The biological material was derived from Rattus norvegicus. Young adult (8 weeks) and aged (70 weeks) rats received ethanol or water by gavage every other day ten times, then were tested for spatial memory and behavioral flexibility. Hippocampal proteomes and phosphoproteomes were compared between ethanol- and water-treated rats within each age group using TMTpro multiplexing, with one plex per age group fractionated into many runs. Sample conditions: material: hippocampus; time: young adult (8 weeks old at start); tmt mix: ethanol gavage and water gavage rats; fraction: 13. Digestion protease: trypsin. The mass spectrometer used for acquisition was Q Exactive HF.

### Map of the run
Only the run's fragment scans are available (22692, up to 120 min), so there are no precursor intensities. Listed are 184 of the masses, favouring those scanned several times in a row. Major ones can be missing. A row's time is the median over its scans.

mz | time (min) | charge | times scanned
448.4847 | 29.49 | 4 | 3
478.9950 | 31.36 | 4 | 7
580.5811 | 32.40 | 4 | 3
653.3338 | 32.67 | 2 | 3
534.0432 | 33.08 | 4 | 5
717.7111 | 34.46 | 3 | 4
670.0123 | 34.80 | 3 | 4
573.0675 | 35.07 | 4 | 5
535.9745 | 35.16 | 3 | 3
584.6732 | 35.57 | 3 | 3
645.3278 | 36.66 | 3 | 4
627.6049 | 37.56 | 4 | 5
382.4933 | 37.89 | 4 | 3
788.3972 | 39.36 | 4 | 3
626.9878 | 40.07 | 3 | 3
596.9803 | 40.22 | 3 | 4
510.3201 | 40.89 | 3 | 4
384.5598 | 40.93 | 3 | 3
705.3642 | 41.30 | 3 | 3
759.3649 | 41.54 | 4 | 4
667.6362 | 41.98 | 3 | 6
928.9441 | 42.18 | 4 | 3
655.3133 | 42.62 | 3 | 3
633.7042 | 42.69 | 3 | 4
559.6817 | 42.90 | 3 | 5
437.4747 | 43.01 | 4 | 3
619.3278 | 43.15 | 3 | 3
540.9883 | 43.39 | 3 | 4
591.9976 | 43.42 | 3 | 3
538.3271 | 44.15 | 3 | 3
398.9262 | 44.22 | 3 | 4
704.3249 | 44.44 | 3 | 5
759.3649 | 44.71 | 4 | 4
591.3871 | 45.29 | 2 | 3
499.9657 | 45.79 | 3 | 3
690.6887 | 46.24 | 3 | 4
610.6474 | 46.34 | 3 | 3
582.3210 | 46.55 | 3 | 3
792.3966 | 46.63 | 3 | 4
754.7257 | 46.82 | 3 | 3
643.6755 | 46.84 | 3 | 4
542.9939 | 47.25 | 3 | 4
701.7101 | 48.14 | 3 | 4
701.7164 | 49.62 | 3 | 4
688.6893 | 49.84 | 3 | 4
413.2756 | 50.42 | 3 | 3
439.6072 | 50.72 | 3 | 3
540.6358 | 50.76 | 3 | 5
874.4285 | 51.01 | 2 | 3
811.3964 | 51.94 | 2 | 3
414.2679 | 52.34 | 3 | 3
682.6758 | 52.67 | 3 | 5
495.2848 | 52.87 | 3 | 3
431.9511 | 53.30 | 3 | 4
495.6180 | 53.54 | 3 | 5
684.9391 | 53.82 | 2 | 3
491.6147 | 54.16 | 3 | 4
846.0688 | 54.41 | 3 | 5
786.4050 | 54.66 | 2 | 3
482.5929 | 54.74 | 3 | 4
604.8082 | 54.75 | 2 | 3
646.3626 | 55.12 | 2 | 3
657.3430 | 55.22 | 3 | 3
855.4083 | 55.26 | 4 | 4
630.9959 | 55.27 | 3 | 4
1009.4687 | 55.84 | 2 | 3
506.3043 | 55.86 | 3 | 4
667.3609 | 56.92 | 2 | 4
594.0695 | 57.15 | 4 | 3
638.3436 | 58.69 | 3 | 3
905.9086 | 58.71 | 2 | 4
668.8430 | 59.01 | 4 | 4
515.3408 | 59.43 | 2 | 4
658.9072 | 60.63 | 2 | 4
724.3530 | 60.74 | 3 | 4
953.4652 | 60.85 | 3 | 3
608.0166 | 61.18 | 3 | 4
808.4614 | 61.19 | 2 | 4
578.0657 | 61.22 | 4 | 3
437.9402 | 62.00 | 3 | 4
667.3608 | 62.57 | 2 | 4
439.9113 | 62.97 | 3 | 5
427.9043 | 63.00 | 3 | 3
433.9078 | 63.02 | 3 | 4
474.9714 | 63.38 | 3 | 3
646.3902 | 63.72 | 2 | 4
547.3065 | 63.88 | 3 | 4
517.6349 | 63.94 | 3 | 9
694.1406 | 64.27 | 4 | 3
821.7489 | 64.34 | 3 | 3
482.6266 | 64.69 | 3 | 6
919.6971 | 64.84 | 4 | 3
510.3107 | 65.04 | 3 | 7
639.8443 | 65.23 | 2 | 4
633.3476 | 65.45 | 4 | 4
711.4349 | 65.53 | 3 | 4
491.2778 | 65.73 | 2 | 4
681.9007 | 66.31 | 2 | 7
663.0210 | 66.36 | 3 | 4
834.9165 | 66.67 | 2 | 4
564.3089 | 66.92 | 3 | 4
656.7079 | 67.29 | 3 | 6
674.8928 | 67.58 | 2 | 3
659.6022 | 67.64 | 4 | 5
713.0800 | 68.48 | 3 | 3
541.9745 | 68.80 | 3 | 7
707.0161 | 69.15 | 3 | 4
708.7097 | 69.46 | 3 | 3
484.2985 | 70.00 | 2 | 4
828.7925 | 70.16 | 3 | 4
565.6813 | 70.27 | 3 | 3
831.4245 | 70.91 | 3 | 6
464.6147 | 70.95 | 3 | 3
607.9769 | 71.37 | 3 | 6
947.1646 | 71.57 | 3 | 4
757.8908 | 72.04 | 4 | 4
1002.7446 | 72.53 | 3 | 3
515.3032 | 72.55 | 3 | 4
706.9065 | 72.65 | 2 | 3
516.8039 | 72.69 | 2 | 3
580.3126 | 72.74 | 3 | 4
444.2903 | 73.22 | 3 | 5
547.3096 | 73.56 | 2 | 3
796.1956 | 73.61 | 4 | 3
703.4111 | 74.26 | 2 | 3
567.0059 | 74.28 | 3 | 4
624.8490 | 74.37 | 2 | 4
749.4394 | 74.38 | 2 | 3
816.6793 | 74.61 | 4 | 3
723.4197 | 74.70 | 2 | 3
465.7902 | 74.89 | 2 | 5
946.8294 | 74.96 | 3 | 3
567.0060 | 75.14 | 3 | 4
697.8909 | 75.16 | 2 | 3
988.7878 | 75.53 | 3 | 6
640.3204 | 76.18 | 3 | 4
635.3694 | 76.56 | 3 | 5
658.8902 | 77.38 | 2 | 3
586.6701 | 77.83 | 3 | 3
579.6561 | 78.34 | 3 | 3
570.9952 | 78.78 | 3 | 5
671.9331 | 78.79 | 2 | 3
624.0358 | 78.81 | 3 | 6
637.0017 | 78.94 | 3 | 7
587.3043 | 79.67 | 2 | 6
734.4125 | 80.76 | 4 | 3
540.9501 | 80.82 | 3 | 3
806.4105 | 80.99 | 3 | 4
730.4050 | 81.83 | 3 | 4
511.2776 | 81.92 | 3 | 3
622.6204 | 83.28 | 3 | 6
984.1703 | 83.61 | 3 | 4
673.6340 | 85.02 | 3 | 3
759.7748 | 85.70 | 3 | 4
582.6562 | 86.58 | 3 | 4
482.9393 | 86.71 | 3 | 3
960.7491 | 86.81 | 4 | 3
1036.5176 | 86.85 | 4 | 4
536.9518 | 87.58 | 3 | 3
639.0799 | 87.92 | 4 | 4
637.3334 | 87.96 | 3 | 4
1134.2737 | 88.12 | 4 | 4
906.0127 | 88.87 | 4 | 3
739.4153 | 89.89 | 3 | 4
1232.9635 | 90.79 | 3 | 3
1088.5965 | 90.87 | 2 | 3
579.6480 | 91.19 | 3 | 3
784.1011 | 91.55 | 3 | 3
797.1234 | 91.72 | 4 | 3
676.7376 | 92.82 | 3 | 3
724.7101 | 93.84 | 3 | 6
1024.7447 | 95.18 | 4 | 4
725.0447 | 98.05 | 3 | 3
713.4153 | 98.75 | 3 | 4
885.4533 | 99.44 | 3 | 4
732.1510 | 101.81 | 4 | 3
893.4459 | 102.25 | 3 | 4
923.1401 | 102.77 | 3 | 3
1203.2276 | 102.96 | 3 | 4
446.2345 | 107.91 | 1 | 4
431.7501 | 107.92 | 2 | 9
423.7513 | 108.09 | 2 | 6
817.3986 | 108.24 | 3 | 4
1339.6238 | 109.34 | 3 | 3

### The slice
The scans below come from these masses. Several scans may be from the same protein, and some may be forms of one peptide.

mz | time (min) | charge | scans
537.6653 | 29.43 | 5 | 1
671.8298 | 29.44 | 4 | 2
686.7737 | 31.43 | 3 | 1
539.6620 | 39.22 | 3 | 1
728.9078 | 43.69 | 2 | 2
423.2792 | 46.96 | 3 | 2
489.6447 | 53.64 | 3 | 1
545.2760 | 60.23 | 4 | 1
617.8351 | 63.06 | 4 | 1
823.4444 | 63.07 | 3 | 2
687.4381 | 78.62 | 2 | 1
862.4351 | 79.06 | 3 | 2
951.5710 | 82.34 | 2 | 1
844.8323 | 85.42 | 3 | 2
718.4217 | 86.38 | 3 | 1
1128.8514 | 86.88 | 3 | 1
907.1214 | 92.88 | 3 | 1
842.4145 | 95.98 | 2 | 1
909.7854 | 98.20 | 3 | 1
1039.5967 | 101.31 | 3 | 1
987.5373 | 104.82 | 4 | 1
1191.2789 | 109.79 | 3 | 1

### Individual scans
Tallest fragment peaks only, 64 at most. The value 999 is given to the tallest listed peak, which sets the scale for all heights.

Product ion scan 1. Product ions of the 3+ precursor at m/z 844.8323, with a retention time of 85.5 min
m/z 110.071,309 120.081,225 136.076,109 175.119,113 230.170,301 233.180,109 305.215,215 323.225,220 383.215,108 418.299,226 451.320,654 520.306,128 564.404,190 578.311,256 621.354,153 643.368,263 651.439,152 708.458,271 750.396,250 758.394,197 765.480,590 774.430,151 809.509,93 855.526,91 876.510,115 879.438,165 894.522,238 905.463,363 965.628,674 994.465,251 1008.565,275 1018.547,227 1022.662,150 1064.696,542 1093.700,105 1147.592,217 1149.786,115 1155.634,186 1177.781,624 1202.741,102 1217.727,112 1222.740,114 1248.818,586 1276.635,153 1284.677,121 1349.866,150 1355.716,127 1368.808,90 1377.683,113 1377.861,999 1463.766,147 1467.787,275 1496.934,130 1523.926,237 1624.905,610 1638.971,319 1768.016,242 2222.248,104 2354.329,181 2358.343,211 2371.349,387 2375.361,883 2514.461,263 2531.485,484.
Top candidate: (tmtpro)-IK(tmtpro)DVLAEFNEGGSLK(tmtpro), probability 0.99
Peaks accounted for: 120.081 [imm F]; 305.215 [whole tag]; 418.299 [b1+]; 451.320 [y1+]; 564.404 [y2+]; 651.439 [y3+]; 708.458 [y4+]; 765.480 [y5+]; 876.510 [y6-H2O+]; 894.522 [y6+]; 965.628 [b3+]; 1008.565 [y7+]; 1064.696 [b4+]; 1149.786 [a5+]; 1155.634 [y8+]; 1177.781 [b5+]; 1248.818 [b6+]; 1284.677 [y9+]; 1349.866 [a7+]; 1355.716 [y10+]; 1377.861 [b7+]; 1638.971 [b9+]; 1768.016 [b10+]

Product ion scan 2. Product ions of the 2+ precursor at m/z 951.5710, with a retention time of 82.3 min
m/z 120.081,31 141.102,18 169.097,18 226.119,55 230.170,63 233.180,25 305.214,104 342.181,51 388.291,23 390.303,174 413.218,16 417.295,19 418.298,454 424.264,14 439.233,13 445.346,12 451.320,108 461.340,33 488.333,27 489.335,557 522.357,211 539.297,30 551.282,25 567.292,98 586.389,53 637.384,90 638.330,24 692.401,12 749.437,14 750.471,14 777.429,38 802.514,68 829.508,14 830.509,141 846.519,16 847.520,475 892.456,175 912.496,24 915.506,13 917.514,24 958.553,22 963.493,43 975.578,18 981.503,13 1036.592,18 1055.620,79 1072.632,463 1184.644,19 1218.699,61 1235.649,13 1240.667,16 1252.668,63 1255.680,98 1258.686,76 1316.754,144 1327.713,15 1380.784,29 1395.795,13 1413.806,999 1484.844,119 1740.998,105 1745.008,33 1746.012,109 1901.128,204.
Top candidate: (tmtpro)-IAPPFPQPLDAK(tmtpro), probability 0.99
Peaks accounted for: 120.081 [imm F]; 141.102 [int AP-CO]; 169.097 [int AP]; 226.119 [int PQ]; 305.214 [whole tag]; 342.181 [int PPF]; 390.303 [a1+]; 413.218 [int APPF]; 418.298 [b1+]; 439.233 [int PPFP]; 451.320 [y1+]; 461.340 [a2+]; 489.335 [b2+]; 522.357 [y2+]; 551.282 [int PQPLD]; 567.292 [int PPFPQ]; 586.389 [b3+]; 637.384 [y3+]; 750.471 [y4+]; 802.514 [a5+]; 829.508 [y5-H2O+]; 830.509 [b5+]; 847.520 [y5+]; 958.553 [y6-NH3+]; 975.578 [y6+]; 1055.620 [b7+]; 1072.632 [y7+]; 1316.754 [y9+]; 1380.784 [b10+]; 1395.795 [y10-H2O+]; 1413.806 [y10+]; 1484.844 [y11+]

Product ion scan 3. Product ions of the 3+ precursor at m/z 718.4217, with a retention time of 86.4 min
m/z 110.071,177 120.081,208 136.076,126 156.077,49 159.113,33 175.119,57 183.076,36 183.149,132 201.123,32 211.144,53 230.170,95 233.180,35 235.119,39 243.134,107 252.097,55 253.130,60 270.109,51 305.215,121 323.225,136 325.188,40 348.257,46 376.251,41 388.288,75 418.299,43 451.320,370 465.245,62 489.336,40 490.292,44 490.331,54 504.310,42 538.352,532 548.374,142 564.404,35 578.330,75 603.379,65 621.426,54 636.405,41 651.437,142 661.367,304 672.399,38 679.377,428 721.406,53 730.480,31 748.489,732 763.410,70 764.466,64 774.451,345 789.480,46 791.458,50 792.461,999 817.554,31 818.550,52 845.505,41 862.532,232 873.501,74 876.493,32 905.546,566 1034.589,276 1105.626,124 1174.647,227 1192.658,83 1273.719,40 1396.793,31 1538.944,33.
Top candidate: (tmtpro)-C(cam)LTIIEASVNPISK(tmtpro), probability 0.99
Peaks accounted for: 183.149 [int PI-CO]; 201.123 [int IS]; 211.144 [int PI]; 243.134 [int IE]; 305.215 [whole tag]; 325.188 [int NPI]; 451.320 [y1+]; 465.245 [b1+]; 538.352 [y2+]; 578.330 [b2+]; 651.437 [y3+]; 661.367 [b3-H2O+]; 672.399 [y10-H2O++]; 679.377 [b3+]; 730.480 [y4-H2O+]; 748.489 [y4+]; 764.466 [a4+]; 774.451 [b4-H2O+]; 792.461 [b4+]; 845.505 [y5-NH3+]; 862.532 [y5+]; 905.546 [b5+]; 1034.589 [b6+]; 1105.626 [b7+]; 1174.647 [b8-H2O+]; 1192.658 [b8+]; 1273.719 [b9-H2O+]

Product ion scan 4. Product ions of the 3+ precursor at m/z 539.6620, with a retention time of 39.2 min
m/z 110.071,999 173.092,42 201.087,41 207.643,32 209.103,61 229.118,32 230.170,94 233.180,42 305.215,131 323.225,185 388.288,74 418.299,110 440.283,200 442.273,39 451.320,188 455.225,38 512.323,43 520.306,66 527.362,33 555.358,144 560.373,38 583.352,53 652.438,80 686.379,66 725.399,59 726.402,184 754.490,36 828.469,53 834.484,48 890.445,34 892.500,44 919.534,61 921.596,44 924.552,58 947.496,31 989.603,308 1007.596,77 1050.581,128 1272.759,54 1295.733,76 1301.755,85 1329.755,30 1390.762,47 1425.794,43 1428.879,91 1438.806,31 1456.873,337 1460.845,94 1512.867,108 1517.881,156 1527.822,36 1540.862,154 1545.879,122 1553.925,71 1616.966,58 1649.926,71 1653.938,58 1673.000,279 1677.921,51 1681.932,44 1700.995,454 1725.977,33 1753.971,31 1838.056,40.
Top candidate: (tmtpro)-LHVNGNNIK(tmtpro), probability 0.85 / none of these, probability 0.15
Peaks accounted for: 110.071 [imm H]; 305.215 [whole tag]; 418.299 [b1+]; 451.320 [y1+]; 527.362 [a2+]; 555.358 [b2+]; 1616.966 [p+]

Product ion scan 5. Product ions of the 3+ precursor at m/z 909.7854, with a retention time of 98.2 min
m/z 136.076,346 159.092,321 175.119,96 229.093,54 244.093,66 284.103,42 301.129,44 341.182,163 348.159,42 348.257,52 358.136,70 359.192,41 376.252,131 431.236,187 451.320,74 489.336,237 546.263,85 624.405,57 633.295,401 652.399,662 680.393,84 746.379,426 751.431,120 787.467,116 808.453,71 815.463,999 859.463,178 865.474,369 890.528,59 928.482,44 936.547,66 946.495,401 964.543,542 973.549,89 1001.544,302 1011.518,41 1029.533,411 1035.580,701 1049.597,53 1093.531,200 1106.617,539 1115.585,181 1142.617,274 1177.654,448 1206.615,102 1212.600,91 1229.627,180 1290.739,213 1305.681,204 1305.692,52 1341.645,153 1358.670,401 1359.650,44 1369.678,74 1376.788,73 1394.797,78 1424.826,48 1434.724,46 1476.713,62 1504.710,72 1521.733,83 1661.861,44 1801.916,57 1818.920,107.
Top candidate: (tmtpro)-ALYYWNNEYIM(ox)SLISDNAAR, probability 0.99
Peaks accounted for: 136.076 [imm Y]; 159.092 [imm W]; 175.119 [y1+]; 229.093 [int NN]; 244.093 [int NE]; 301.129 [int WN]; 348.159 [int IM(ox)S]; 348.257 [a1+]; 358.136 [int NNE]; 376.252 [b1+]; 431.236 [y4+]; 489.336 [b2+]; 546.263 [y5+]; 624.405 [a3+]; 633.295 [y6+]; 652.399 [b3+]; 746.379 [y7+]; 787.467 [a4+]; 815.463 [b4+]; 859.463 [y8+]; 928.482 [y9-H2O+]; 946.495 [y9+]; 973.549 [a5+]; 1001.544 [b5+]; 1029.533 [y10-CH4SO+]; 1093.531 [y10+]; 1115.585 [b6+]; 1142.617 [y11-CH4SO+]; 1206.615 [y11+]; 1212.600 [b7-NH3+]; 1229.627 [b7+]; 1305.681 [y12-CH4SO+]; 1341.645 [b8-NH3+]; 1358.670 [b8+]; 1369.678 [y12+]; 1434.724 [y13-CH4SO+]; 1504.710 [b9-NH3+]; 1521.733 [b9+]

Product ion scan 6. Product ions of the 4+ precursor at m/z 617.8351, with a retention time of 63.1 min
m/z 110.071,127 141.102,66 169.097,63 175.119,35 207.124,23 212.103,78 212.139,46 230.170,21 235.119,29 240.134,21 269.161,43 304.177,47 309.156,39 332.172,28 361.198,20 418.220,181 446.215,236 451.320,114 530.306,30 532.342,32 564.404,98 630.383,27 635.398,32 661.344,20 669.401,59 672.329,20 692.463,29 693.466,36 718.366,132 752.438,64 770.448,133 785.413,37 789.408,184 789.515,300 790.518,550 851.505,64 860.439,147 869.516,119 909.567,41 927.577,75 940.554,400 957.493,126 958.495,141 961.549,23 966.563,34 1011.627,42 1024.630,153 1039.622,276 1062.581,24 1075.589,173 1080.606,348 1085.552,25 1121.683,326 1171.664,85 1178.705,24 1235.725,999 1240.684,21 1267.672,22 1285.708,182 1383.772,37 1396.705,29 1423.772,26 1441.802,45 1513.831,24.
Top candidate: (tmtpro)-GGLHTVAVMNVGAPAAGMNAAVR, probability 0.99
Peaks accounted for: 110.071 [imm H]; 175.119 [y1+]; 240.134 [int APA]; 530.306 [y5+]; 532.342 [b3+]; 661.344 [y6+]; 669.401 [b4+]; 718.366 [y7+]; 752.438 [b5-H2O+]; 770.448 [b5+]; 789.408 [y8+]; 851.505 [b6-H2O+]; 860.439 [y9+]; 869.516 [b6+]; 940.554 [b7+]; 957.493 [y10+]; 958.495 [y10+ isotope]; 1011.627 [a8+]; 1039.622 [b8+]; 1085.552 [y12+]; 1267.672 [b10-NH3+]; 1383.772 [b11+]; 1423.772 [b12-NH3+]

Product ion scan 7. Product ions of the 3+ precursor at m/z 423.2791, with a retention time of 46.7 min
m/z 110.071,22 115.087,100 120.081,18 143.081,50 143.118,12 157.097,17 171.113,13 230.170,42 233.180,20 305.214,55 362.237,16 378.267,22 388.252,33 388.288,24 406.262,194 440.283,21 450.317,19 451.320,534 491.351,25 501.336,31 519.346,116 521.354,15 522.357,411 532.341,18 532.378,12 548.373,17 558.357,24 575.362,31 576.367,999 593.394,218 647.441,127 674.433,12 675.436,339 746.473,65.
Top candidate: (tmtpro)-TIGVAAK(tmtpro), probability 0.99
Peaks accounted for: 115.087 [int AA-CO]; 143.081 [int AA]; 143.118 [int IG-CO]; 157.097 [int GV]; 171.113 [int IG]; 305.214 [whole tag]; 378.267 [a1+]; 406.262 [b1+]; 451.320 [y1+]; 491.351 [a2+]; 501.336 [b2-H2O+]; 519.346 [b2+]; 522.357 [y2+]; 548.373 [a3+]; 558.357 [b3-H2O+]; 576.367 [b3+]; 593.394 [y3+]; 647.441 [a4+]; 675.436 [b4+]; 746.473 [b5+]

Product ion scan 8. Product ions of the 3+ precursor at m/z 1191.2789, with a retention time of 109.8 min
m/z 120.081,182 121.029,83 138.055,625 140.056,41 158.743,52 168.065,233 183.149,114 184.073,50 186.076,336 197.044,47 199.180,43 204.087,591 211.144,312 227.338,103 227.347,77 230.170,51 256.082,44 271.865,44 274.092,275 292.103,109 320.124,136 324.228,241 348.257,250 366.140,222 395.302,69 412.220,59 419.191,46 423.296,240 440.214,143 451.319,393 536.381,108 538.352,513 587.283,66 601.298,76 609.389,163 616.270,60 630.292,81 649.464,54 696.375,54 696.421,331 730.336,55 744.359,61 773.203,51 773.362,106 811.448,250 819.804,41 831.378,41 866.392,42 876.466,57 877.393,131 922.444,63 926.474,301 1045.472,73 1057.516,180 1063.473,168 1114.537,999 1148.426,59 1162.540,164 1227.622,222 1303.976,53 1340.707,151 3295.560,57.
Top candidate: DGFVSLEEWVSGGMTTIPLLVLLGMDDSASK(tmtpro), probability 0.99
Peaks accounted for: 120.081 [imm F]; 183.149 [int IP-CO]; 211.144 [int IP]; 320.124 [b3+]; 324.228 [int IPL]; 419.191 [b4+]; 423.296 [int PLLV]; 451.319 [y1+]; 536.381 [int PLLVL]; 538.352 [y2+]; 601.298 [b6-H2O+]; 609.389 [y3+]; 649.464 [int PLLVLL]; 696.421 [y4+]; 730.336 [b7-H2O+]; 811.448 [y5+]; 877.393 [b8+]; 926.474 [y6+]; 1045.472 [b9-H2O+]; 1057.516 [y7+]; 1063.473 [b9+]; 1114.537 [y8+]; 1162.540 [b10+]; 1227.622 [y9+]; 1340.707 [y10+]

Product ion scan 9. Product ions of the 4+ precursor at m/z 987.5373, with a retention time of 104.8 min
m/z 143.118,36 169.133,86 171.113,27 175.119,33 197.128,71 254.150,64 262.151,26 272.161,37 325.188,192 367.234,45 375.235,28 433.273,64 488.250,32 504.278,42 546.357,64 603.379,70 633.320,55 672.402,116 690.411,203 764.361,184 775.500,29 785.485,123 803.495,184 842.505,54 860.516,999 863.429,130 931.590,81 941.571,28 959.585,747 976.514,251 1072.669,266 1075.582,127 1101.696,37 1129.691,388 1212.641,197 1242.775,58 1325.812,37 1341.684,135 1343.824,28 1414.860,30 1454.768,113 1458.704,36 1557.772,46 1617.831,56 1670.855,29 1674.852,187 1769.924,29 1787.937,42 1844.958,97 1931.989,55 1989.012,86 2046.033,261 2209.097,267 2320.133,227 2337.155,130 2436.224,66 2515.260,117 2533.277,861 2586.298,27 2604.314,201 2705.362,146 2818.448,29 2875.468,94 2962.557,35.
Top candidate: (tmtpro)-QLGSLGVLGITAPVQYGGSGLGYLEHVLVMEEISR, probability 0.99
Peaks accounted for: 143.118 [int LG-CO]; 169.133 [int PV-CO]; 171.113 [int LG]; 175.119 [y1+]; 197.128 [int PV]; 254.150 [int GIT-H2O]; 262.151 [y2+]; 272.161 [int GIT]; 325.188 [int PVQ]; 375.235 [y3+]; 433.273 [b1+]; 488.250 [int PVQY]; 504.278 [y4+]; 546.357 [b2+]; 603.379 [b3+]; 633.320 [y5+]; 672.402 [b4-H2O+]; 690.411 [b4+]; 764.361 [y6+]; 775.500 [a5+]; 785.485 [b5-H2O+]; 803.495 [b5+]; 842.505 [b6-H2O+]; 860.516 [b6+]; 863.429 [y7+]; 931.590 [a7+]; 941.571 [b7-H2O+]; 959.585 [b7+]; 976.514 [y8+]; 1072.669 [b8+]; 1075.582 [y9+]; 1101.696 [a9+]; 1129.691 [b9+]; 1212.641 [y10+]; 1242.775 [b10+]; 1325.812 [b11-H2O+]; 1341.684 [y11+]; 1343.824 [b11+]; 1414.860 [b12+]; 1454.768 [y12+]; 1617.831 [y13+]; 1674.852 [y14+]; 1769.924 [y15-H2O+]; 1787.937 [y15+]; 1844.958 [y16+]; 1931.989 [y17+]; 1989.012 [y18+]; 2046.033 [y19+]; 2209.097 [y20+]; 2320.133 [y21-NH3+]; 2337.155 [y21+]; 2436.224 [y22+]; 2515.260 [y23-H2O+]; 2533.277 [y23+]; 2586.298 [y24-H2O+]; 2604.314 [y24+]; 2705.362 [y25+]; 2818.448 [y26+]; 2875.468 [y27+]

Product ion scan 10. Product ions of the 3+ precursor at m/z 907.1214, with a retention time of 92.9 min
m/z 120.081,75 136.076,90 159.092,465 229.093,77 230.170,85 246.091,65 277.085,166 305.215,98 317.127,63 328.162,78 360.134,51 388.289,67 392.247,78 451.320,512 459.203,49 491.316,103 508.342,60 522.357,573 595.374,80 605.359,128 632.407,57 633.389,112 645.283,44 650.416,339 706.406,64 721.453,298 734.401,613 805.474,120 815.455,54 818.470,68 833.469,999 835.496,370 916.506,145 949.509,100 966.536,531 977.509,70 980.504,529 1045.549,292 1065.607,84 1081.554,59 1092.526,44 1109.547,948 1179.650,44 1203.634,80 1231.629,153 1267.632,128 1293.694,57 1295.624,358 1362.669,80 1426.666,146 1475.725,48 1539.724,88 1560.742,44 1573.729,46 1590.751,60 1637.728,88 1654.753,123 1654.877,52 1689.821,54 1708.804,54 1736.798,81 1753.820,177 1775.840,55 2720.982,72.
Top candidate: (tmtpro)-SVNEVM(ox)EWMNNVMNAQAK(tmtpro), probability 0.99
Peaks accounted for: 159.092 [imm W]; 229.093 [int NN]; 246.091 [int MN]; 277.085 [int M(ox)E]; 305.215 [whole tag]; 317.127 [int MNA]; 328.162 [int NNV]; 360.134 [int MNN]; 392.247 [b1+]; 451.320 [y1+]; 459.203 [int MNNV]; 491.316 [b2+]; 522.357 [y2+]; 605.359 [b3+]; 632.407 [y3-H2O+]; 633.389 [y3-NH3+]; 650.416 [y3+]; 706.406 [a4+]; 721.453 [y4+]; 734.401 [b4+]; 805.474 [a5+]; 815.455 [b5-H2O+]; 818.470 [y5-NH3+]; 833.469 [b5+]; 835.496 [y5+]; 916.506 [b6-CH4SO+]; 949.509 [y6-NH3+]; 966.536 [y6+]; 980.504 [b6+]; 1045.549 [b7-CH4SO+]; 1065.607 [y7+]; 1081.554 [a7+]; 1092.526 [b7-NH3+]; 1109.547 [b7+]; 1179.650 [y8+]; 1231.629 [b8-CH4SO+]; 1267.632 [a8+]; 1293.694 [y9+]; 1295.624 [b8+]; 1362.669 [b9-CH4SO+]; 1426.666 [b9+]; 1590.751 [b11-CH4SO+]; 1637.728 [b11-NH3+]; 1654.753 [b11+]; 1689.821 [b12-CH4SO+]; 1736.798 [b12-NH3+]; 1753.820 [b12+]

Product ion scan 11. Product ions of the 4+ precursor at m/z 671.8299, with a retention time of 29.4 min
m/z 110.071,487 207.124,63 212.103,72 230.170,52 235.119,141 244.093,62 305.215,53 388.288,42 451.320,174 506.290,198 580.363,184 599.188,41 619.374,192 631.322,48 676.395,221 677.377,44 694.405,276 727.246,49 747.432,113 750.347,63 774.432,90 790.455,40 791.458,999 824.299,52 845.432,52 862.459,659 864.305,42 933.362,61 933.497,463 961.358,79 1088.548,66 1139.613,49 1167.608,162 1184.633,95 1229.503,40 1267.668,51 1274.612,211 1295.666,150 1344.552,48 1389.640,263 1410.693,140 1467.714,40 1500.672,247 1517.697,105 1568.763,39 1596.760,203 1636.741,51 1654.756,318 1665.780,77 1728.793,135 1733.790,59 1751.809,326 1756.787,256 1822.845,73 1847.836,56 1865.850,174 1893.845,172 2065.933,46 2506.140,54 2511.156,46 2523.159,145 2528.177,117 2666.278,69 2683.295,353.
Top candidate: (tmtpro)-SNLGADAPHQN(deam)GEC(cam)HPNEK(tmtpro), probability 0.99
Peaks accounted for: 110.071 [imm H]; 207.124 [int PH-CO]; 212.103 [int PN]; 235.119 [int PH]; 244.093 [int QN(deam)]; 305.215 [whole tag]; 451.320 [y1+]; 506.290 [b2+]; 580.363 [y2+]; 619.374 [b3+]; 676.395 [b4+]; 677.377 [y3-NH3+]; 694.405 [y3+]; 747.432 [b5+]; 750.347 [y10-H2O++]; 774.432 [y4-NH3+]; 791.458 [y4+]; 845.432 [b6-NH3+]; 862.459 [b6+]; 933.497 [b7+]; 1088.548 [y6+]; 1139.613 [a9+]; 1167.608 [b9+]; 1267.668 [a10+]; 1274.612 [y8+]; 1295.666 [b10+]; 1389.640 [y9+]; 1410.693 [b11+]; 1467.714 [b12+]; 1500.672 [y10-NH3+]; 1517.697 [y10+]; 1568.763 [a13+]; 1596.760 [b13+]; 1636.741 [y11-H2O+]; 1654.756 [y11+]; 1728.793 [a14+]; 1733.790 [y12-H2O+]; 1751.809 [y12+]; 1756.787 [b14+]; 1822.845 [y13+]; 1865.850 [a15+]; 1893.845 [b15+]; 2065.933 [y16+]

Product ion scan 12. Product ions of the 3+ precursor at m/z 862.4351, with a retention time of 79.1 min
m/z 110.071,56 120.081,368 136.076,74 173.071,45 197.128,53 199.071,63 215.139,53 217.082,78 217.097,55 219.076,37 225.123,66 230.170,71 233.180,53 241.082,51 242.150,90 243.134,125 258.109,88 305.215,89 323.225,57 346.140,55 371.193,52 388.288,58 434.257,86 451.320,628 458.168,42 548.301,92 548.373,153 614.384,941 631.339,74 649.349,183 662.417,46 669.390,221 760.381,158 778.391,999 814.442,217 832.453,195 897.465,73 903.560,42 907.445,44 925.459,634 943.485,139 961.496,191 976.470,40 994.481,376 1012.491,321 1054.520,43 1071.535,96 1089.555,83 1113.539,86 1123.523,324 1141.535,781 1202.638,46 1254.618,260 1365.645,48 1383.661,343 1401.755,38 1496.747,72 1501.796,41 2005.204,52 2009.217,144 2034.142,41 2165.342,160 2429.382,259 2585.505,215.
Top candidate: (tmtpro)-ENTEFSELELQEW(diox)YK(tmtpro), probability 0.90
Peaks accounted for: 120.081 [imm F]; 136.076 [imm Y]; 199.071 [int SE-H2O]; 215.139 [int EL-CO]; 217.082 [int SE]; 225.123 [int EL-H2O]; 242.150 [int LQ]; 243.134 [int EL]; 258.109 [int QE]; 305.215 [whole tag]; 371.193 [int ELQ]; 434.257 [b1+]; 451.320 [y1+]; 548.301 [b2+]; 614.384 [y2+]; 631.339 [b3-H2O+]; 649.349 [b3+]; 760.381 [b4-H2O+]; 778.391 [b4+]; 814.442 [y3-H2O+]; 832.453 [y3+]; 897.465 [a5+]; 907.445 [b5-H2O+]; 925.459 [b5+]; 943.485 [y4-H2O+]; 961.496 [y4+]; 994.481 [b6-H2O+]; 1012.491 [b6+]; 1071.535 [y5-H2O+]; 1089.555 [y5+]; 1113.539 [a7+]; 1123.523 [b7-H2O+]; 1141.535 [b7+]; 1202.638 [y6+]; 1254.618 [b8+]; 1365.645 [b9-H2O+]; 1383.661 [b9+]; 1496.747 [b10+]

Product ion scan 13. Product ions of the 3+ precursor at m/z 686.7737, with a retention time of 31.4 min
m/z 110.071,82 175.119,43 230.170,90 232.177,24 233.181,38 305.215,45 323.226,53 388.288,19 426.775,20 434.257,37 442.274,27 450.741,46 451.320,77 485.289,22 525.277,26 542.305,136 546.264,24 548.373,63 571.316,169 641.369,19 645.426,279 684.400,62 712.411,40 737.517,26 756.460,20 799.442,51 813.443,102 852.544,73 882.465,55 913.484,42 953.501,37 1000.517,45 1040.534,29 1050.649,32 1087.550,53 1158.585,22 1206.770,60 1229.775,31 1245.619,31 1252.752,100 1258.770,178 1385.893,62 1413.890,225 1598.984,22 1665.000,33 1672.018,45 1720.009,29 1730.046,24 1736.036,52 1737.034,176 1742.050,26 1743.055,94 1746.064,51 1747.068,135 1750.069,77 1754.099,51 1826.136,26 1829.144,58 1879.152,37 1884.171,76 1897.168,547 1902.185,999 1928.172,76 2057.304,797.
Top candidate: (tmtpro)-K(tmtpro)DK(tmtpro)EPPK(tmtpro), probability 0.90
Peaks accounted for: 305.215 [whole tag]; 426.775 [b2++]; 451.320 [y1+]; 548.373 [y2+]; 645.426 [y3+]; 737.517 [b1+]; 756.460 [y4-H2O+]; 852.544 [b2+]; 1206.770 [y5+]; 1385.893 [a4+]; 1413.890 [b4+]

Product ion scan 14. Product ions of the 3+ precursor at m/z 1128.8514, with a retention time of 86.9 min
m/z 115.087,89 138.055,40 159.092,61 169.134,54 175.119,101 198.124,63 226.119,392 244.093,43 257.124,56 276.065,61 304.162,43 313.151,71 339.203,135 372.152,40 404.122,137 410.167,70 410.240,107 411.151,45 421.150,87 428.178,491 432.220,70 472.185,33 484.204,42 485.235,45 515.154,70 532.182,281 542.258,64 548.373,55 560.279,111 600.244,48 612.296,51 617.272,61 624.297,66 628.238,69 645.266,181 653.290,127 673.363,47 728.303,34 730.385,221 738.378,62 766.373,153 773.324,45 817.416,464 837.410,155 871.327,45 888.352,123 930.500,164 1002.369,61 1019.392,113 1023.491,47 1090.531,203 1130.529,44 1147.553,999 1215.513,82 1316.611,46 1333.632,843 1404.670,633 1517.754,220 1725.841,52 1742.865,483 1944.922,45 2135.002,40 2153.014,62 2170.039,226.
Top candidate: C(cam)DQQIQDMPVPQSDPQLAWGC(cam)ISGLQQER, probability 0.99
Peaks accounted for: 159.092 [imm W]; 175.119 [y1+]; 198.124 [int PQ-CO]; 226.119 [int PQ]; 244.093 [int DQ]; 257.124 [int QQ]; 276.065 [b2+]; 304.162 [y2+]; 313.151 [int PQS]; 339.203 [int PQL]; 372.152 [int DQQ]; 404.122 [b3+]; 410.240 [int PQLA]; 428.178 [int PQSD]; 432.220 [y3+]; 472.185 [int QDMP]; 485.235 [int DQQI]; 515.154 [b4-NH3+]; 532.182 [b4+]; 560.279 [y4+]; 617.272 [a5+]; 624.297 [int PVPQSD]; 628.238 [b5-NH3+]; 645.266 [b5+]; 653.290 [int PQSDPQ]; 673.363 [y5+]; 730.385 [y6+]; 773.324 [b6+]; 817.416 [y7+]; 871.327 [b7-NH3+]; 888.352 [b7+]; 930.500 [y8+]; 1002.369 [b8-NH3+]; 1019.392 [b8+]; 1090.531 [y9+]; 1130.529 [y10-NH3+]; 1147.553 [y10+]; 1215.513 [b10+]; 1316.611 [y11-NH3+]; 1333.632 [y11+]; 1404.670 [y12+]; 1517.754 [y13+]; 1725.841 [y15-NH3+]; 1742.865 [y15+]; 1944.922 [y17+]; 2153.014 [y19-NH3+]; 2170.039 [y19+]

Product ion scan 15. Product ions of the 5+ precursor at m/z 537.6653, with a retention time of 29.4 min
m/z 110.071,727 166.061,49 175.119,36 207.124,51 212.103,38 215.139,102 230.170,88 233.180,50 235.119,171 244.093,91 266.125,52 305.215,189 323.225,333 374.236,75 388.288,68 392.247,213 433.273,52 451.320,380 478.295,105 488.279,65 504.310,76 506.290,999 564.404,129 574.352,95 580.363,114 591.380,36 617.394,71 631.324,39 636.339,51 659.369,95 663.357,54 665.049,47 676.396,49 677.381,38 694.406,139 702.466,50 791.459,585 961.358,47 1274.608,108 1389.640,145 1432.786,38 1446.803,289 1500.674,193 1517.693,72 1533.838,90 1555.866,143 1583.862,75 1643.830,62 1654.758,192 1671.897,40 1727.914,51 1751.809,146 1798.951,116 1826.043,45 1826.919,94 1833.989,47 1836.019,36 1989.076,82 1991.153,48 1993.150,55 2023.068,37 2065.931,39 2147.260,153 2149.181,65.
Same neutral mass as scan 11, in a different charge state and at about the same time. Shared peaks include that scan's y3+, y4+, y8+, y9+, y10+, y11+, y12+ and y16+.
Top candidate: (tmtpro)-SNLGADAPHQN(deam)GEC(cam)HPNEK(tmtpro), probability 0.98
Peaks accounted for: 110.071 [imm H]; 207.124 [int PH-CO]; 212.103 [int PN]; 235.119 [int PH]; 244.093 [int QN(deam)]; 266.125 [int HQ]; 305.215 [whole tag]; 392.247 [b1+]; 451.320 [y1+]; 478.295 [a2+]; 488.279 [b2-H2O+]; 506.290 [b2+]; 580.363 [y2+]; 591.380 [a3+]; 659.369 [b4-NH3+]; 676.396 [b4+]; 677.381 [y3-NH3+]; 694.406 [y3+]; 791.459 [y4+]; 1274.608 [y8+]; 1389.640 [y9+]; 1500.674 [y10-NH3+]; 1517.693 [y10+]; 1654.758 [y11+]; 1751.809 [y12+]; 2065.931 [y16+]

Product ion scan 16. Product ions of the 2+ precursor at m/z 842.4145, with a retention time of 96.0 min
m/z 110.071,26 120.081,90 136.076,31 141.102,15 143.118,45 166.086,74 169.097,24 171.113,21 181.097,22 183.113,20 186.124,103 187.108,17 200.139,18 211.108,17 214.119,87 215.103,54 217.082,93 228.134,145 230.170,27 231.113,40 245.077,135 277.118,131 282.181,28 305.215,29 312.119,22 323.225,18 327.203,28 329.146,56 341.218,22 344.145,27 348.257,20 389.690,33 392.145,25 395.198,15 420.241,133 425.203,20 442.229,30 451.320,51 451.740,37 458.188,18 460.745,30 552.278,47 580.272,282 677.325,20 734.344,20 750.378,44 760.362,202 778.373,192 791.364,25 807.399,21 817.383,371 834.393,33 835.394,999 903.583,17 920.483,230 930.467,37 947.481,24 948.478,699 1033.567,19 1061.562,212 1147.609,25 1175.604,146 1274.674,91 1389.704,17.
Top candidate: (tmtpro)-DC(cam)PTGILNVDEF, probability 0.99
Peaks accounted for: 120.081 [imm F]; 143.118 [int GI-CO]; 166.086 [y1+]; 171.113 [int GI]; 186.124 [int NV-CO]; 187.108 [int VD-CO]; 200.139 [int LN-CO]; 214.119 [int NV]; 215.103 [int VD]; 217.082 [int DE-CO]; 228.134 [int LN]; 245.077 [int DE]; 277.118 [y2-H2O+]; 305.215 [whole tag]; 327.203 [int LNV]; 329.146 [int NVD]; 341.218 [int ILN]; 344.145 [int VDE]; 392.145 [y3-H2O+]; 420.241 [b1+]; 442.229 [int LNVD]; 458.188 [int NVDE]; 552.278 [a2+]; 580.272 [b2+]; 677.325 [b3+]; 750.378 [a4+]; 760.362 [b4-H2O+]; 778.373 [b4+]; 807.399 [a5+]; 817.383 [b5-H2O+]; 835.394 [b5+]; 920.483 [a6+]; 930.467 [b6-H2O+]; 948.478 [b6+]; 1033.567 [a7+]; 1061.562 [b7+]; 1147.609 [a8+]; 1175.604 [b8+]; 1274.674 [b9+]; 1389.704 [b10+]

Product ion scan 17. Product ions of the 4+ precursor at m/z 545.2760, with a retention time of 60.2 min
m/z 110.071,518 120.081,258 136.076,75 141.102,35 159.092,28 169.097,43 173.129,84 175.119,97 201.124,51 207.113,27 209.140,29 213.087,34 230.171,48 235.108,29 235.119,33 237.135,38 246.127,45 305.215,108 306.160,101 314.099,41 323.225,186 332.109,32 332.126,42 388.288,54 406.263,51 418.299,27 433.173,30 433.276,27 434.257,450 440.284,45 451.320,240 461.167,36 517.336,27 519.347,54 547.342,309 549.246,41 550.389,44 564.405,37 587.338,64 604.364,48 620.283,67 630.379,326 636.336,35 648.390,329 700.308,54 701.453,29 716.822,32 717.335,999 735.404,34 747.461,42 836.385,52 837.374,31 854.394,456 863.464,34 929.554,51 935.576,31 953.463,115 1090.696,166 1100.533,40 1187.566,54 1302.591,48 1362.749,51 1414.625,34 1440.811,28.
Top candidate: (tmtpro)-EITVEDSFVHPANEMR, probability 0.99
Peaks accounted for: 110.071 [imm H]; 120.081 [imm F]; 141.102 [int PA-CO]; 169.097 [int PA]; 173.129 [int TV-CO]; 175.119 [y1+]; 201.124 [int TV]; 207.113 [int SF-CO]; 209.140 [int VH-CO]; 235.108 [int SF]; 235.119 [int HP]; 237.135 [int VH]; 305.215 [whole tag]; 306.160 [y2+]; 314.099 [int EDS-H2O]; 332.109 [int EDS]; 406.263 [a1+]; 434.257 [b1+]; 519.347 [a2+]; 547.342 [b2+]; 549.246 [y4+]; 620.283 [y5+]; 630.379 [b3-H2O+]; 648.390 [b3+]; 700.308 [y6-NH3+]; 717.335 [y6+]; 747.461 [b4+]; 836.385 [y7-H2O+]; 837.374 [y7-NH3+]; 854.394 [y7+]; 953.463 [y8+]; 1100.533 [y9+]; 1187.566 [y10+]; 1302.591 [y11+]

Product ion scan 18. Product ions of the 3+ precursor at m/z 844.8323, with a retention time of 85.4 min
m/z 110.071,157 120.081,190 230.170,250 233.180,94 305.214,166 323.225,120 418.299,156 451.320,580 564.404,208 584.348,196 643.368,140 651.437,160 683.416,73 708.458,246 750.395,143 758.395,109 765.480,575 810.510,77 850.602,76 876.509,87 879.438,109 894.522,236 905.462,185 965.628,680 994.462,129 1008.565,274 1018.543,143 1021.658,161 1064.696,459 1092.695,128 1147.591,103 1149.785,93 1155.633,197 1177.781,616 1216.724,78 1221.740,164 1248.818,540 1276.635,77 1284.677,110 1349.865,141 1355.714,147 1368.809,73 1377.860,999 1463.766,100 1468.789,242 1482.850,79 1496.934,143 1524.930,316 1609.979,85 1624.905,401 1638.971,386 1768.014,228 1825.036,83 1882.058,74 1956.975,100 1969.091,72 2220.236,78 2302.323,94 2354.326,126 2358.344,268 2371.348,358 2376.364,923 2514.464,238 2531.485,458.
Same precursor as scan 1 and at about the same time. Shared peaks include scan 1's y3+, y4+, y5+, y6+, y7+, y8+, y9+ and y10+.
Top candidate: (tmtpro)-IK(tmtpro)DVLAEFNEGGSLK(tmtpro), probability 0.99
Peaks accounted for: 120.081 [imm F]; 305.214 [whole tag]; 418.299 [b1+]; 451.320 [y1+]; 564.404 [y2+]; 651.437 [y3+]; 708.458 [y4+]; 765.480 [y5+]; 850.602 [b2+]; 876.509 [y6-H2O+]; 894.522 [y6+]; 965.628 [b3+]; 1008.565 [y7+]; 1064.696 [b4+]; 1149.785 [a5+]; 1155.633 [y8+]; 1177.781 [b5+]; 1248.818 [b6+]; 1284.677 [y9+]; 1349.865 [a7+]; 1355.714 [y10+]; 1377.860 [b7+]; 1468.789 [y11+]; 1496.934 [a8+]; 1524.930 [b8+]; 1638.971 [b9+]; 1768.014 [b10+]; 1825.036 [b11+]; 1882.058 [b12+]; 1969.091 [b13+]

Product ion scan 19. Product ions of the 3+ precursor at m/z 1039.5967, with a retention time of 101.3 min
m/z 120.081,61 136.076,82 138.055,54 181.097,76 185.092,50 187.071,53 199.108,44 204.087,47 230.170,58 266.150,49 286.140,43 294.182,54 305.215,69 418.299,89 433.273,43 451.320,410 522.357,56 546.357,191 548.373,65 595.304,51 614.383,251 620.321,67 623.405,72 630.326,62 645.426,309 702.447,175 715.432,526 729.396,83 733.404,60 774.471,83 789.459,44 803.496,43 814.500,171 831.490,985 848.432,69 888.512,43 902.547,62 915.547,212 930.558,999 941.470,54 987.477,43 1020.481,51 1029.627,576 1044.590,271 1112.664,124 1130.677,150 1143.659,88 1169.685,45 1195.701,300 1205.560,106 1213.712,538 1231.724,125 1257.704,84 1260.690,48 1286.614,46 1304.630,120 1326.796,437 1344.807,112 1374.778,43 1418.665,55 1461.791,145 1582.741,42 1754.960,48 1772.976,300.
Top candidate: (tmtpro)-LQVGEVVTTIPTIGFNVETVTYK(tmtpro), probability 0.99
Peaks accounted for: 120.081 [imm F]; 136.076 [imm Y]; 181.097 [int PT-H2O]; 187.071 [int GE]; 199.108 [int PT]; 286.140 [int VGE]; 305.215 [whole tag]; 418.299 [b1+]; 451.320 [y1+]; 546.357 [b2+]; 614.383 [y2+]; 630.326 [int PTIGFN]; 645.426 [b3+]; 702.447 [b4+]; 715.432 [y3+]; 803.496 [a5+]; 814.500 [y4+]; 831.490 [b5+]; 915.547 [y5+]; 930.558 [b6+]; 1029.627 [b7+]; 1044.590 [y6+]; 1112.664 [b8-H2O+]; 1130.677 [b8+]; 1143.659 [y7+]; 1213.712 [b9-H2O+]; 1231.724 [b9+]; 1257.704 [y8+]; 1326.796 [b10-H2O+]; 1344.807 [b10+]; 1461.791 [y10+]; 1754.960 [y13-H2O+]; 1772.976 [y13+]

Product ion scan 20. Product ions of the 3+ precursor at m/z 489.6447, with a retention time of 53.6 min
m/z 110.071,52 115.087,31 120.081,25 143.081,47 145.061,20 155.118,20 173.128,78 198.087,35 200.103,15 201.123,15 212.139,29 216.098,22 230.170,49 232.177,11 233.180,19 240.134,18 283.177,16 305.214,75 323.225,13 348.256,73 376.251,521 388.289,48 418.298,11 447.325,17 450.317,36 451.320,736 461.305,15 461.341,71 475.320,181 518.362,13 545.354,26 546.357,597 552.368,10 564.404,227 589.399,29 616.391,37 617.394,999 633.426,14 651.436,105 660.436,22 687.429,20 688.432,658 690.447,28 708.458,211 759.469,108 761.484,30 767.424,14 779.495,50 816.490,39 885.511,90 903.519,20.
Top candidate: (tmtpro)-AVAAAAGSLK(tmtpro), probability 0.99
Peaks accounted for: 115.087 [int AA-CO]; 143.081 [int AA]; 145.061 [int GS]; 173.128 [int SL-CO]; 198.087 [int AGS-H2O]; 200.103 [int AAG]; 201.123 [int SL]; 216.098 [int AGS]; 305.214 [whole tag]; 348.256 [a1+]; 376.251 [b1+]; 447.325 [a2+]; 451.320 [y1+]; 475.320 [b2+]; 518.362 [a3+]; 546.357 [b3+]; 564.404 [y2+]; 589.399 [a4+]; 617.394 [b4+]; 633.426 [y3-H2O+]; 651.436 [y3+]; 660.436 [a5+]; 688.432 [b5+]; 690.447 [y4-H2O+]; 708.458 [y4+]; 759.469 [b6+]; 761.484 [y5-H2O+]; 779.495 [y5+]; 816.490 [b7+]; 885.511 [b8-H2O+]; 903.519 [b8+]

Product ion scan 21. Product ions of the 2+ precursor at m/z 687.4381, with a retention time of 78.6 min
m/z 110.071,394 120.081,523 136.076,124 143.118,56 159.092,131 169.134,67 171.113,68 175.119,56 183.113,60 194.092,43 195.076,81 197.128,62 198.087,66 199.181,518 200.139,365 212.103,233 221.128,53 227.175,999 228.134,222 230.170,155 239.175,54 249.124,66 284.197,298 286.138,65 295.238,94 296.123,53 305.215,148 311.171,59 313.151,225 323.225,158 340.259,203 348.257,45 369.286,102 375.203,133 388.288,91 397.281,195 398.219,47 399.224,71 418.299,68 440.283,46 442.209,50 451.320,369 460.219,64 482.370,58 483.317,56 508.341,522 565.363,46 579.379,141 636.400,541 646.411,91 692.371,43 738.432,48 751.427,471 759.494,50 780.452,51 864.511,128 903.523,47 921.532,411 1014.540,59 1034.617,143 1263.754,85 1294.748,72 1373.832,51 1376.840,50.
Top candidate: ILILGLDGAGK(tmtpro), probability 0.99
Peaks accounted for: 143.118 [int LG-CO]; 171.113 [int LG]; 199.181 [a2+]; 227.175 [b2+]; 284.197 [int ILG]; 286.138 [int GLD]; 305.215 [whole tag]; 340.259 [b3+]; 397.281 [int LILG]; 399.224 [int LGLD]; 451.320 [y1+]; 508.341 [y2+]; 579.379 [y3+]; 636.400 [y4+]; 751.427 [y5+]; 864.511 [y6+]; 903.523 [y7-H2O+]; 921.532 [y7+]; 1034.617 [y8+]

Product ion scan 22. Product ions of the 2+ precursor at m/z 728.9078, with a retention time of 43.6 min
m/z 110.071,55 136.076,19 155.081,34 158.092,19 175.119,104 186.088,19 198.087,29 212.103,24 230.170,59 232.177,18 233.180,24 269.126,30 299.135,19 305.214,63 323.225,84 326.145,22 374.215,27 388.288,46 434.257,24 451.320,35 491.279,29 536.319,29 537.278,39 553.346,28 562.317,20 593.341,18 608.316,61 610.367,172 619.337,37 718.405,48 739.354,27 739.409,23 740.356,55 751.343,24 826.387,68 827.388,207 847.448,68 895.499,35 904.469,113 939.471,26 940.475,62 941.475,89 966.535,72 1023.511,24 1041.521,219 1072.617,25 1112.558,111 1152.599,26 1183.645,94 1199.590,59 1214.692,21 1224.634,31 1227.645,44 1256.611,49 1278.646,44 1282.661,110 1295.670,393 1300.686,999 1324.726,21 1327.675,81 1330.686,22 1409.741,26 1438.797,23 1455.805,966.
Top candidate: (tmtpro)-GEAGVEGPPLAR, probability 0.90
Peaks accounted for: 158.092 [y1-NH3+]; 175.119 [y1+]; 305.214 [whole tag]; 491.279 [b2+]; 536.319 [y5-NH3+]; 553.346 [y5+]; 562.317 [b3+]; 593.341 [y6-NH3+]; 610.367 [y6+]; 619.337 [b4+]; 718.405 [b5+]; 739.409 [y7+]; 847.448 [b6+]; 895.499 [y9+]; 904.469 [b7+]; 966.535 [y10+]

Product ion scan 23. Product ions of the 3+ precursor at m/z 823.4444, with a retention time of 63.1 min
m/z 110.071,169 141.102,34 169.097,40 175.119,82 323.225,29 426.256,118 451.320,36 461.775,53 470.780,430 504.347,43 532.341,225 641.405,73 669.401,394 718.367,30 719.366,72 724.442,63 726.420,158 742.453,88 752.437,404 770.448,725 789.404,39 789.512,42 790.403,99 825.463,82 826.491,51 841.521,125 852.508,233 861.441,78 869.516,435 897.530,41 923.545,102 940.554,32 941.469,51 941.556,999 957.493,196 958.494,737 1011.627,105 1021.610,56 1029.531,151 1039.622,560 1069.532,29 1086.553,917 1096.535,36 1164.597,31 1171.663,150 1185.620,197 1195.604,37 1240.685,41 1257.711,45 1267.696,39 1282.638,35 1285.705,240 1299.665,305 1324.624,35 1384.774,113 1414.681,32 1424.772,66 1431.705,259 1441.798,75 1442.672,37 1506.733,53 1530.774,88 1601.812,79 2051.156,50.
The same neutral mass as scan 6, at another charge and at about the same time. Shared peaks include scan 6's b5+, b6+, b7+, b8+, y1+, y7+, y8+ and y10+.
Top candidate: (tmtpro)-GGLHTVAVMNVGAPAAGMNAAVR, probability 0.90
Peaks accounted for: 110.071 [imm H]; 175.119 [y1+]; 426.256 [b6-H2O++]; 461.775 [b7-H2O++]; 470.780 [b7++]; 504.347 [a3+]; 532.341 [b3+]; 641.405 [a4+]; 669.401 [b4+]; 718.367 [y7+]; 742.453 [a5+]; 752.437 [b5-H2O+]; 770.448 [b5+]; 789.404 [y8+]; 841.521 [a6+]; 869.516 [b6+]; 940.554 [b7+]; 957.493 [y10+]; 1011.627 [a8+]; 1021.610 [b8-H2O+]; 1039.622 [b8+]

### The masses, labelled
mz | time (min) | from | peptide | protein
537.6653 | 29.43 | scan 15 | (tmtpro)-SNLGADAPHQN(deam)GEC(cam)HPNEK(tmtpro) | Hsph1
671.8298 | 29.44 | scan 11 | (tmtpro)-SNLGADAPHQN(deam)GEC(cam)HPNEK(tmtpro) | Hsph1
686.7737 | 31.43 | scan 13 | (tmtpro)-K(tmtpro)DK(tmtpro)EPPK(tmtpro) | Ppp2r5d
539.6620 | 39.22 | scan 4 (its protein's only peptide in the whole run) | (tmtpro)-LHVNGNNIK(tmtpro) | Slitrk4 (rests on one peptide)
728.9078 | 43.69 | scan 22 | (tmtpro)-GEAGVEGPPLAR | Caskin1
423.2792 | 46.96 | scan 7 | (tmtpro)-TIGVAAK(tmtpro) | Hsph1
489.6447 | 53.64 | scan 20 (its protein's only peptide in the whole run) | (tmtpro)-AVAAAAGSLK(tmtpro) | Elfn1 (rests on one peptide)
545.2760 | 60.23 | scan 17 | (tmtpro)-EITVEDSFVHPANEMR | Lrrc7
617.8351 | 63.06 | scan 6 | (tmtpro)-GGLHTVAVMNVGAPAAGMNAAVR | Pfkm
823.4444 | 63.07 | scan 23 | (tmtpro)-GGLHTVAVMNVGAPAAGMNAAVR | Pfkm
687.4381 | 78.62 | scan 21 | ILILGLDGAGK(tmtpro) | Arl1
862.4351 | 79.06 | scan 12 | (tmtpro)-ENTEFSELELQEW(diox)YK(tmtpro) | Hpca
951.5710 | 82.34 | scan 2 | (tmtpro)-IAPPFPQPLDAK(tmtpro) | Lrrc7
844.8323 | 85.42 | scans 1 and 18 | (tmtpro)-IK(tmtpro)DVLAEFNEGGSLK(tmtpro) | Dgkg
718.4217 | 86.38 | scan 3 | (tmtpro)-C(cam)LTIIEASVNPISK(tmtpro) | Lrrc7
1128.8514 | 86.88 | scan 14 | C(cam)DQQIQDMPVPQSDPQLAWGC(cam)ISGLQQER | Lrrc7
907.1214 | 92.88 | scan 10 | (tmtpro)-SVNEVM(ox)EWMNNVMNAQAK(tmtpro) | Hsph1
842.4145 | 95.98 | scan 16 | (tmtpro)-DC(cam)PTGILNVDEF | Hpca
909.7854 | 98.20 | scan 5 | (tmtpro)-ALYYWNNEYIM(ox)SLISDNAAR | Ppp2r5d
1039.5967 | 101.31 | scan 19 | (tmtpro)-LQVGEVVTTIPTIGFNVETVTYK(tmtpro) | Arl1
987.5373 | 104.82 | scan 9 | (tmtpro)-QLGSLGVLGITAPVQYGGSGLGYLEHVLVMEEISR | Ivd
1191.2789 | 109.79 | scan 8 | DGFVSLEEWVSGGMTTIPLLVLLGMDDSASK(tmtpro) | Dgkg

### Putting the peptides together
- Scans 1, 8 and 18: 2 peptides of Diacylglycerol kinase gamma (Dgkg, P49620). These scans cover residues 28-42 and 234-264 of its 788 residues.
- Scans 2, 3, 14 and 17: 4 peptides of Leucine-rich repeat-containing protein 7 (Lrrc7, P70587). These scans cover residues 116-129, 510-538, 623-638 and 726-737 of its 1490 residues.
- Scans 5 and 13: 2 peptides of Serine/threonine-protein phosphatase 2A 56 kDa regulatory subunit (Ppp2r5d, A0A8I6A6K6). These scans cover residues 83-89 and 491-510 of its 671 residues.
- Scans 7, 10, 11 and 15: 3 peptides of Heat shock protein 105 kDa (Hsph1, Q66HA8). These scans cover residues 47-53, 755-772 and 832-850 of its 858 residues.
- Scans 12 and 16: 2 peptides of Neuron-specific calcium-binding protein hippocalcin (Hpca, P84076). These scans cover residues 18-32 and 37-48 of its 193 residues.
- Scans 19 and 21: 2 peptides of ADP-ribosylation factor-like protein 1 (Arl1, P61212). These scans cover residues 20-30 and 37-59 of its 181 residues.